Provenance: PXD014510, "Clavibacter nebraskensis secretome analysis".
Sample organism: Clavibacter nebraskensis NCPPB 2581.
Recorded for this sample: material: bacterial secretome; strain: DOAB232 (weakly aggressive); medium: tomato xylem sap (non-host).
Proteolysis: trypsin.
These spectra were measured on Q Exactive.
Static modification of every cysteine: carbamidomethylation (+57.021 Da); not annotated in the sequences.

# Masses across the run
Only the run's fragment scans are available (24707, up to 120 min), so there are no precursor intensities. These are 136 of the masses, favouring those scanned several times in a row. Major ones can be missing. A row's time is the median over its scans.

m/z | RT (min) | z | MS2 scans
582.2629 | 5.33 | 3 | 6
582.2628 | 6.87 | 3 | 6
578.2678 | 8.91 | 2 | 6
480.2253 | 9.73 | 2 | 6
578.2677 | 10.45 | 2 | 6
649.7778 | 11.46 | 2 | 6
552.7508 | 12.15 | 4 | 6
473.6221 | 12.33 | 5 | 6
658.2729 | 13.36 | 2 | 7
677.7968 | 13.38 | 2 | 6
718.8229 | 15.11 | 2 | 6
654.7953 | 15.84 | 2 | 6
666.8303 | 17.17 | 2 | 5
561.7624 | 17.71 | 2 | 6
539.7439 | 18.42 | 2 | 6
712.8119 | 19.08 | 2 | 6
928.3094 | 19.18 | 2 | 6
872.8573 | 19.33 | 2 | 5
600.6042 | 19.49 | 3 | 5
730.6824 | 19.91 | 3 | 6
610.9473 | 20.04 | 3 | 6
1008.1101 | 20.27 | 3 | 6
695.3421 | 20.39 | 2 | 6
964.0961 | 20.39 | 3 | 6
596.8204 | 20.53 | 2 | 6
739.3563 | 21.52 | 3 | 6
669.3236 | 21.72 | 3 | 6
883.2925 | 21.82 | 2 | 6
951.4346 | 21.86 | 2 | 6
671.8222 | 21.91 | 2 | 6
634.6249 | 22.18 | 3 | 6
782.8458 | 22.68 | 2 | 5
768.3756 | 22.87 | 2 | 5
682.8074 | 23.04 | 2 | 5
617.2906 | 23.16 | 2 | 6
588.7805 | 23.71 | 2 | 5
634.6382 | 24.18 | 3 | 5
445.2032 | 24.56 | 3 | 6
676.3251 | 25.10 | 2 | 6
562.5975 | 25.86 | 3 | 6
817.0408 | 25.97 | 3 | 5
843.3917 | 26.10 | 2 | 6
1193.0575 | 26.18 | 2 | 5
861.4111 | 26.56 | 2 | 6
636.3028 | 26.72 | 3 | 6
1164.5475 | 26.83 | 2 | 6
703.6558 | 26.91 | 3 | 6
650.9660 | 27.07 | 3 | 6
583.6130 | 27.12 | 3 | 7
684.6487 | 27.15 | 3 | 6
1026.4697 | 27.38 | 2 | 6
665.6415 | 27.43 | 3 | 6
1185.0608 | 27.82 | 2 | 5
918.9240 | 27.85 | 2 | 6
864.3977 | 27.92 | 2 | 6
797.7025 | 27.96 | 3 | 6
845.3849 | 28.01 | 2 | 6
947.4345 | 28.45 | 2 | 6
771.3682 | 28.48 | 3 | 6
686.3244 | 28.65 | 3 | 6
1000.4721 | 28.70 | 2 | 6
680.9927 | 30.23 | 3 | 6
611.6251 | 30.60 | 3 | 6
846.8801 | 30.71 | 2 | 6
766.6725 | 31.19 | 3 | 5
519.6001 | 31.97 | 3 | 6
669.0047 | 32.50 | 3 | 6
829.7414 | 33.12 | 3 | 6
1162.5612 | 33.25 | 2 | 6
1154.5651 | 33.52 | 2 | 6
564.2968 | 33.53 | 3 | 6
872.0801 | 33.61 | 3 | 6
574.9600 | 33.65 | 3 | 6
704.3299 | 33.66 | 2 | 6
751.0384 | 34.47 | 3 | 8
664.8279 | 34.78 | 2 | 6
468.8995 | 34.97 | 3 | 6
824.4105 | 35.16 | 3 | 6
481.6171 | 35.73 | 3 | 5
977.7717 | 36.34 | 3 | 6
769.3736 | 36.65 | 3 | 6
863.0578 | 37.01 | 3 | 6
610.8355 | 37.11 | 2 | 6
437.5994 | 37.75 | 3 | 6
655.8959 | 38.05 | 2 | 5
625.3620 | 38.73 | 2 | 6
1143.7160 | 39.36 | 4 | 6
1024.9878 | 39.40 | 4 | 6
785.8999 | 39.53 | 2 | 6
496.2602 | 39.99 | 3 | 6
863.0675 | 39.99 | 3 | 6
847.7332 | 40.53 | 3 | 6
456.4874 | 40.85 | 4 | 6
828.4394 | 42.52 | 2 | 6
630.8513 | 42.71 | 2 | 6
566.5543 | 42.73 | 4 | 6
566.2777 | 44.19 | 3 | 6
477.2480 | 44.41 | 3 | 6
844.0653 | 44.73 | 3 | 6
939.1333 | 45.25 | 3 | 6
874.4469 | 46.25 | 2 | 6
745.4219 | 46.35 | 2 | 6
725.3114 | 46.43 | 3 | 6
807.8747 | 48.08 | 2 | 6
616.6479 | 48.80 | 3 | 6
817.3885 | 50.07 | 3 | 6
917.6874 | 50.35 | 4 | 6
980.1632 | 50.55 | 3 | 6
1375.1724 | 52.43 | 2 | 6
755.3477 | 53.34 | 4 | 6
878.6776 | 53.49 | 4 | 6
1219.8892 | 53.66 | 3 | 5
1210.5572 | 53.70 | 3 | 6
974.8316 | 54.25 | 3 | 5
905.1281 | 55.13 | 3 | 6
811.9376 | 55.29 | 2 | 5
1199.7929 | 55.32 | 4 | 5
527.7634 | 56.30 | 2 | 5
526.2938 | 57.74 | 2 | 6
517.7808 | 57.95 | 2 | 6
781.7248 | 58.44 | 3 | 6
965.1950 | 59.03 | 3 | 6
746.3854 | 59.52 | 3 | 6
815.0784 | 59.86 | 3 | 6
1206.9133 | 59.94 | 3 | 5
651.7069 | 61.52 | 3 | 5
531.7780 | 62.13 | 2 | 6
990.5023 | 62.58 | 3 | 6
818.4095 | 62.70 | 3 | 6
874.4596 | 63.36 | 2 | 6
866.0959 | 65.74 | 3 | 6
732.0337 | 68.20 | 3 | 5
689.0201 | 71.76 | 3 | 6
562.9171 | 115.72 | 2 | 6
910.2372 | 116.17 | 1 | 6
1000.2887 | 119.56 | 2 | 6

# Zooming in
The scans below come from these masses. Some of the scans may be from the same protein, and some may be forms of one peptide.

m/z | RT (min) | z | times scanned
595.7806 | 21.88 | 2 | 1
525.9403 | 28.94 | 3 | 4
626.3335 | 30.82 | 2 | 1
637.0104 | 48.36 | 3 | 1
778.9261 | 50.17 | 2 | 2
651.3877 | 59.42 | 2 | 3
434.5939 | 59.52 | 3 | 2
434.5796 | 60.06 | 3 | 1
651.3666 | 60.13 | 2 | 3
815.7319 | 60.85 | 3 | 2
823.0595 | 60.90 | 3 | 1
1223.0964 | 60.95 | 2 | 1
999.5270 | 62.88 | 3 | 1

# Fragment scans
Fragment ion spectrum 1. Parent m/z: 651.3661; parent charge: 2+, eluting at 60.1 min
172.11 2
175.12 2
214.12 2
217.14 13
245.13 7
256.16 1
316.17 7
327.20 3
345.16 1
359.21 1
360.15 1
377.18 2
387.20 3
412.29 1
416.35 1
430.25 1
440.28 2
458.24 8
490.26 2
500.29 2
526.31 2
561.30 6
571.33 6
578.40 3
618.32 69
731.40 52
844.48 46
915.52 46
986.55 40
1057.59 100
Candidate sequences:
1) MIAAALLGALSDR [99%]
From: Large ribosomal subunit protein uL4 (rplD, A0AAI8ZK86)
Ions assigned: 175.12: y1, 214.12: internal AAA, 217.14: a2, 245.13: b2, 256.16: internal IAA, 316.17: b3, 327.20: internal IAAA, 359.21: a4, 360.15: y3-17, 377.18: y3, 387.20: b4, 430.25: a5, 458.24: b5, 490.26: y4, 561.30: y5, 571.33: b6, 618.32: y6, 731.40: y7, 844.48: y8, 915.52: y9, 986.55: y10, 1057.59: y11

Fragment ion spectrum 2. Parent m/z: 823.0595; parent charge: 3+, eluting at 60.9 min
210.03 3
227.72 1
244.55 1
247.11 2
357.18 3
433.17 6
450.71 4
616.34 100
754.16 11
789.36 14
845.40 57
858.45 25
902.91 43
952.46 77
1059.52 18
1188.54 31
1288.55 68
Candidate sequences:
1) ADYTLVDLPYDYSALEPSISGR with a sodium ion in place of a proton (+21.982 Da) (unlocalised) [40%]
From: Superoxide dismutase (sodA, A0AAI9EKI6), if the peptide is right
Ions assigned: 433.17: b4-18, 616.34: y6, 845.40: y15^2, 858.45: y8, 902.91: y16^2, 952.46: y17^2, 1059.52: y19^2, 1288.55: b11

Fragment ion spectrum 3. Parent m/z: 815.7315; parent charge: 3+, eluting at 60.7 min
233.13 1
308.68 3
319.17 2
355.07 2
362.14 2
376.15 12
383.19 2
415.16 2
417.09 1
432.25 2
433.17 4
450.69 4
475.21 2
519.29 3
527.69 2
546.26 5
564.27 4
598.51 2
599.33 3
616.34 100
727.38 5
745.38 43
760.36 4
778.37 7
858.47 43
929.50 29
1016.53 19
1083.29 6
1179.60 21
Candidate sequences:
1) ADYTLVDLPYDYSALEPSISGR [99%]
From: Superoxide dismutase (sodA, A0AAI9EKI6)
Ions assigned: 308.68: y6^2, 319.17: y3, 376.15: internal PYD, 432.25: y4, 433.17: b4-18, 519.29: y5, 546.26: b5-18, 564.27: b5, 616.34: y6, 727.38: y7-18, 745.38: y7, 760.36: b7-18, 778.37: b7, 858.47: y8, 929.50: y9, 1016.53: y10, 1179.60: y11

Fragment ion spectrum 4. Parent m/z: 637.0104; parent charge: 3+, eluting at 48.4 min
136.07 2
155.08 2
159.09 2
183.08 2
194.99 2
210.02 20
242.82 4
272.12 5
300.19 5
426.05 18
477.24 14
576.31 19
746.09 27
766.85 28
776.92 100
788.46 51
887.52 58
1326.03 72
Candidate sequences:
1) EAGVSVGDVAHVVLVGGSTR [90%]
From: Chaperone protein DnaK (dnaK, A0AAI9EIZ7)
Ions assigned: 183.08: b2-18, 272.12: internal VGD, 477.24: y5, 576.31: y6, 776.92: y16^2, 788.46: y8, 887.52: y9

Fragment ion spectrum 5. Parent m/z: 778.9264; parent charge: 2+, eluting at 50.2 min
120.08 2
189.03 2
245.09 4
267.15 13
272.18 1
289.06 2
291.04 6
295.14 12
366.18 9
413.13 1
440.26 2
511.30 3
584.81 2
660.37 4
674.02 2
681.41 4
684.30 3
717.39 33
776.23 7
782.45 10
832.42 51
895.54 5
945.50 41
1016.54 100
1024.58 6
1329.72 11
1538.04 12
Candidate sequences:
1) NLGTFELTGIAPAPR [99%]
From: Chaperone protein DnaK (dnaK, A0AAI9EIZ7)
Ions assigned: 120.08: F immonium, 267.15: b3-18, 440.26: y4, 511.30: y5, 681.41: y7, 782.45: y8, 895.54: y9, 1024.58: y10, 1329.72: y13

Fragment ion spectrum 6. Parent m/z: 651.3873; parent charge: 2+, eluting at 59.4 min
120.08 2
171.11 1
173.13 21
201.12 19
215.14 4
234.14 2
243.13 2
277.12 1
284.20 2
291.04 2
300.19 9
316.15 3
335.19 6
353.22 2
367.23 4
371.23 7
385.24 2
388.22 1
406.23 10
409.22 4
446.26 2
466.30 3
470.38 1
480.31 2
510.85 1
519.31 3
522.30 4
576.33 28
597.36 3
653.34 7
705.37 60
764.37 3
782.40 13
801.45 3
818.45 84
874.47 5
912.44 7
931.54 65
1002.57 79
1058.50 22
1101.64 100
Candidate sequences:
1) TVVALLEGIATSK [99%]
From: Large ribosomal subunit protein uL4 (rplD, A0AAI8ZK86)
Ions assigned: 171.11: internal VA, 173.13: a2, 201.12: b2, 215.14: internal LE-28, 234.14: y2, 243.13: internal LE, 284.20: internal VAL, 300.19: b3, 335.19: y3, 353.22: b4-18, 371.23: b4, 388.22: y4-18, 406.23: y4, 466.30: b5-18, 519.31: y5, 576.33: y6, 705.37: y7, 818.45: y8, 931.54: y9, 1002.57: y10, 1101.64: y11

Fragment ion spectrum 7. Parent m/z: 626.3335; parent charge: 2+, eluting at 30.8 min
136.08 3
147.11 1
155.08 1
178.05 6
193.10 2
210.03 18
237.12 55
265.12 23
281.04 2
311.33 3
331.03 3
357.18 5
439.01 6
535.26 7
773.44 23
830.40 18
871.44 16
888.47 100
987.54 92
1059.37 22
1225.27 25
Candidate sequences:
1) TYVDGANTALVK [90%]
From: Superoxide dismutase (sodA, A0AAI9EKI6)
Ions assigned: 136.08: Y immonium, 147.11: y1, 237.12: a2, 265.12: b2, 773.44: y8, 871.44: y9-17, 888.47: y9, 987.54: y10

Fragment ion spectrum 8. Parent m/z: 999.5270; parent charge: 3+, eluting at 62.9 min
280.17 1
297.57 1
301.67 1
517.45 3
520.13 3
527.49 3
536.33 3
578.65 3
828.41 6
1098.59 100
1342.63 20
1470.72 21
Candidate sequences:
1) AVGIDLGTTNSVVSVLEGGEPTVIANAEGAR [60%]
From: Chaperone protein DnaK (dnaK, A0AAI9EIZ7), if the peptide is right
Ions assigned: 1098.59: y11, 1470.72: y15

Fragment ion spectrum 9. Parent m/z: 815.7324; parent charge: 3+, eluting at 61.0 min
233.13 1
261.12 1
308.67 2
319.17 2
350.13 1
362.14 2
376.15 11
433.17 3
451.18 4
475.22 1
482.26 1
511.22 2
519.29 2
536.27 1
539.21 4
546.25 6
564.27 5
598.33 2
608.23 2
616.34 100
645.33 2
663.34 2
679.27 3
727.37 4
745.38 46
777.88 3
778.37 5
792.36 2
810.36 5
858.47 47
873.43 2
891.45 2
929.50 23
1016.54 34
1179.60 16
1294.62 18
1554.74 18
The same precursor as scan 3 and at about the same time. The peaks in common include that scan's y5, y6, y6^2, y7, y8, y9, y10 and y11.
Candidate sequences:
1) ADYTLVDLPYDYSALEPSISGR [99%]
From: Superoxide dismutase (sodA, A0AAI9EKI6)
Ions assigned: 233.13: internal PY-28, 261.12: internal PY, 308.67: y6^2, 319.17: y3, 350.13: b3, 376.15: internal PYD, 433.17: b4-18, 451.18: b4, 519.29: y5, 536.27: a5, 539.21: internal PYDY, 546.25: b5-18, 564.27: b5, 598.33: y6-18, 616.34: y6, 645.33: b6-18, 663.34: b6, 727.37: y7-18, 745.38: y7, 777.88: y14^2, 778.37: b7, 858.47: y8, 873.43: b8-18, 891.45: b8, 929.50: y9, 1016.54: y10, 1179.60: y11, 1294.62: y12, 1554.74: y14

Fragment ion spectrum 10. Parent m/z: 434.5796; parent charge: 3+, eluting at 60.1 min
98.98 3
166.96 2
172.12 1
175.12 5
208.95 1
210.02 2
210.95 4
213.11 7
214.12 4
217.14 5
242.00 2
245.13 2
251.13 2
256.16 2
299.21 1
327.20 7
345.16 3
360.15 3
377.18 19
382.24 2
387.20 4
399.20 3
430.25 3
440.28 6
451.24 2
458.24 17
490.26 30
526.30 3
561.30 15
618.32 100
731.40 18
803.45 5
The same neutral mass as scan 1, in a different charge state and at about the same time. The peaks in common include scan 1's b4, b5, y1, y3, y4, y5, y6 and y7.
Candidate sequences:
1) MIAAALLGALSDR [99%]
From: Large ribosomal subunit protein uL4 (rplD, A0AAI8ZK86)
Ions assigned: 175.12: y1, 214.12: internal AAA, 217.14: a2, 245.13: b2, 256.16: internal IAA, 327.20: internal IAAA, 360.15: y3-17, 377.18: y3, 387.20: b4, 430.25: a5, 458.24: b5, 490.26: y4, 561.30: y5, 618.32: y6, 731.40: y7

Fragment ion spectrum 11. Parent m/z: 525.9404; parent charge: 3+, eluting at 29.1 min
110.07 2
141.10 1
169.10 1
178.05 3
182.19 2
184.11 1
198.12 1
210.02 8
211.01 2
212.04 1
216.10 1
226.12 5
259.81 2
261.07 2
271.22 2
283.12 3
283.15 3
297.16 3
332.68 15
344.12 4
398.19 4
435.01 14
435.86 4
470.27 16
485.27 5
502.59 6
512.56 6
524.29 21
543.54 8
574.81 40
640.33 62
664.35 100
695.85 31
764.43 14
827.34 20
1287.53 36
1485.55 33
Candidate sequences:
1) APQMTGGGIVHGPTPR [90%]
From: Large ribosomal subunit protein uL4 (rplD, A0AAI8ZK86)
Ions assigned: 110.07: H immonium, 141.10: a2, 169.10: b2, 198.12: internal PQ-28, 216.10: internal TGG, 226.12: internal PQ, 297.16: b3, 332.68: y6^2, 470.27: y4, 524.29: y11^2, 574.81: y12^2, 640.33: y13^2, 664.35: y6, 695.85: y14-17^2

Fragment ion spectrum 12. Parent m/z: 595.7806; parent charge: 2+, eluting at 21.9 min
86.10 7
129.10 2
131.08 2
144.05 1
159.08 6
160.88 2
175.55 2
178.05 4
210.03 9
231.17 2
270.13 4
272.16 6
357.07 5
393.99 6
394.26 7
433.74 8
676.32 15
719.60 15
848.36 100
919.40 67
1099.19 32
Candidate sequences:
1) SALAGDDEDAVK [90%]
From: Chaperone protein DnaK (dnaK, A0AAI9EIZ7)
Ions assigned: 86.10: L/I immonium, 129.10: y1-18, 131.08: a2, 159.08: b2, 272.16: b3, 676.32: y6, 919.40: y9

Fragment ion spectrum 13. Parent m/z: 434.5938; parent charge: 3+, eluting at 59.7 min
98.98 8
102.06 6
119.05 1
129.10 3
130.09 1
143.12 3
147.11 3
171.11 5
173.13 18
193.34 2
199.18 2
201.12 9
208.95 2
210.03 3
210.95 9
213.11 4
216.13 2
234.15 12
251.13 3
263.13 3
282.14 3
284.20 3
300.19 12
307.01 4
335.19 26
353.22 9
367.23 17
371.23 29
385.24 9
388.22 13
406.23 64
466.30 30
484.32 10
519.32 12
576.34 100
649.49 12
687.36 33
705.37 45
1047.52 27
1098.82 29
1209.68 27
The same neutral mass as scan 6, in a different charge state and at about the same time. Shared peaks include that scan's b3, b4, y2, y3, y4, y5, y6 and y7.
Candidate sequences:
1) TVVALLEGIATSK [99%]
From: Large ribosomal subunit protein uL4 (rplD, A0AAI8ZK86)
Ions assigned: 102.06: E immonium, 129.10: y1-18, 130.09: y1-17, 143.12: internal VA-28, 147.11: y1, 171.11: internal VA, 173.13: a2, 201.12: b2, 216.13: y2-18, 234.15: y2, 284.20: internal VAL, 300.19: b3, 335.19: y3, 353.22: b4-18, 371.23: b4, 388.22: y4-18, 406.23: y4, 466.30: b5-18, 484.32: b5, 519.32: y5, 576.34: y6, 687.36: y7-18, 705.37: y7

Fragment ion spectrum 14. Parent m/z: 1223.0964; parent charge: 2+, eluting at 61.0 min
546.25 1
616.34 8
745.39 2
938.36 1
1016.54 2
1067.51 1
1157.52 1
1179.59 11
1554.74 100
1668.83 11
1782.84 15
Same neutral mass as scan 9, in a different charge state and at about the same time. Shared peaks include scan 9's y6, y7, y10, y11 and y14.
Candidate sequences:
1) ADYTLVDLPYDYSALEPSISGR [90%]
From: Superoxide dismutase (sodA, A0AAI9EKI6)
Ions assigned: 546.25: b5-18, 616.34: y6, 745.39: y7, 1016.54: y10, 1179.59: y11, 1554.74: y14, 1782.84: y16

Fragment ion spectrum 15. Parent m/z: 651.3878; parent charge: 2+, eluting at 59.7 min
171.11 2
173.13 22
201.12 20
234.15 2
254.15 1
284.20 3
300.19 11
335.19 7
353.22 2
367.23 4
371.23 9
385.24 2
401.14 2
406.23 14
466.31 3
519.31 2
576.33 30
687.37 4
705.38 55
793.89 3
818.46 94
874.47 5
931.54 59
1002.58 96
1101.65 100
Same precursor as scan 6 and at about the same time. The peaks in common include that scan's y4, y5, y6, y7, y8, y9, y10 and y11.
Candidate sequences:
1) TVVALLEGIATSK [99%]
From: Large ribosomal subunit protein uL4 (rplD, A0AAI8ZK86)
Ions assigned: 171.11: internal VA, 173.13: a2, 201.12: b2, 234.15: y2, 284.20: internal VAL, 300.19: b3, 335.19: y3, 353.22: b4-18, 371.23: b4, 406.23: y4, 466.31: b5-18, 519.31: y5, 576.33: y6, 687.37: y7-18, 705.38: y7, 818.46: y8, 931.54: y9, 1002.58: y10, 1101.65: y11

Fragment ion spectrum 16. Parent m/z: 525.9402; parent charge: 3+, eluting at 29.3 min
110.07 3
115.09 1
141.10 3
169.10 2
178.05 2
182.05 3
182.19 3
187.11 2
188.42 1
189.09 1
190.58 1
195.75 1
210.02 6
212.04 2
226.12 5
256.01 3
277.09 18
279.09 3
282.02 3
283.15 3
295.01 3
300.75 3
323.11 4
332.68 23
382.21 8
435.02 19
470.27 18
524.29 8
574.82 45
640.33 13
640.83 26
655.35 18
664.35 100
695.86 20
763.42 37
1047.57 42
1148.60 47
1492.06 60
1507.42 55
Same precursor as scan 11 and at about the same time. Recurring here: that scan's b2, y4, y6, y6^2, y11^2, y12^2 and y13^2.
Candidate sequences:
1) APQMTGGGIVHGPTPR [90%]
From: Large ribosomal subunit protein uL4 (rplD, A0AAI8ZK86)
Ions assigned: 110.07: H immonium, 141.10: a2, 169.10: b2, 226.12: internal PQ, 332.68: y6^2, 382.21: y7^2, 470.27: y4, 524.29: y11^2, 574.82: y12^2, 640.33: y13^2, 664.35: y6, 695.86: y14-17^2, 763.42: y7, 1047.57: y11, 1148.60: y12

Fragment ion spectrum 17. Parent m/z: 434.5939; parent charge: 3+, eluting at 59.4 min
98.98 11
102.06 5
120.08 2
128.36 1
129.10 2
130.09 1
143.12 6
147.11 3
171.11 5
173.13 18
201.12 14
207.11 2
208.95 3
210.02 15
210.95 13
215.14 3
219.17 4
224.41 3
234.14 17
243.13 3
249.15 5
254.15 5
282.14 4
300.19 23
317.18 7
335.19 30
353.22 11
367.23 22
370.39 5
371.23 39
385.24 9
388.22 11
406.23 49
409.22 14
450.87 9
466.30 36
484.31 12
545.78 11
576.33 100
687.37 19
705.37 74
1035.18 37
Same neutral mass as scan 6, at another charge and at about the same time. Recurring here: that scan's b2, b3, b4, y2, y3, y4, y6 and y7.
Candidate sequences:
1) TVVALLEGIATSK [99%]
From: Large ribosomal subunit protein uL4 (rplD, A0AAI8ZK86)
Ions assigned: 102.06: E immonium, 129.10: y1-18, 130.09: y1-17, 143.12: internal VA-28, 147.11: y1, 171.11: internal VA, 173.13: a2, 201.12: b2, 215.14: internal LE-28, 234.14: y2, 243.13: internal LE, 300.19: b3, 317.18: y3-18, 335.19: y3, 353.22: b4-18, 371.23: b4, 388.22: y4-18, 406.23: y4, 466.30: b5-18, 484.31: b5, 576.33: y6, 687.37: y7-18, 705.37: y7

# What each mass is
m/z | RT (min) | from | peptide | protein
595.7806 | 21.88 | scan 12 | SALAGDDEDAVK | dnaK
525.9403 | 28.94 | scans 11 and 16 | APQMTGGGIVHGPTPR | rplD
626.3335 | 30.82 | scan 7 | TYVDGANTALVK | sodA
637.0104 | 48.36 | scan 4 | EAGVSVGDVAHVVLVGGSTR | dnaK
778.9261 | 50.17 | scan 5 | NLGTFELTGIAPAPR | dnaK
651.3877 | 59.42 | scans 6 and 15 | TVVALLEGIATSK | rplD
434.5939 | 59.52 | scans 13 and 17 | TVVALLEGIATSK | rplD
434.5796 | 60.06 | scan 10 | MIAAALLGALSDR | rplD
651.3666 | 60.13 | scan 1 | MIAAALLGALSDR | rplD
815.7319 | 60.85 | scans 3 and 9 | ADYTLVDLPYDYSALEPSISGR | sodA
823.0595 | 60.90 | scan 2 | ADYTLVDLPYDYSALEPSISGR and a sodium ion in place of a proton (+21.982 Da), position not fixed by the fragments (only a guess) | sodA, if the peptide is right
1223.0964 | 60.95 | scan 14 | ADYTLVDLPYDYSALEPSISGR | sodA
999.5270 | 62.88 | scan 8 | AVGIDLGTTNSVVSVLEGGEPTVIANAEGAR (uncertain) | dnaK, if the peptide is right

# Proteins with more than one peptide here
- Scans 1, 6, 10, 11, 13, 15, 16 and 17: 3 peptides of Large ribosomal subunit protein uL4 (rplD, A0AAI8ZK86). These scans cover residues 83-98, 108-120 and 142-154 of its 218 residues.
- Scans 3, 7, 9 and 14: 2 peptides of Superoxide dismutase (sodA, A0AAI9EKI6). These scans cover residues 2-23 and 35-46 of its 208 residues. Scan 2 may belong here too.
- Scans 4, 5 and 12: 3 peptides of Chaperone protein DnaK (dnaK, A0AAI9EIZ7). These scans cover residues 302-321, 430-444 and 551-562 of its 623 residues. Scan 8 may belong here too.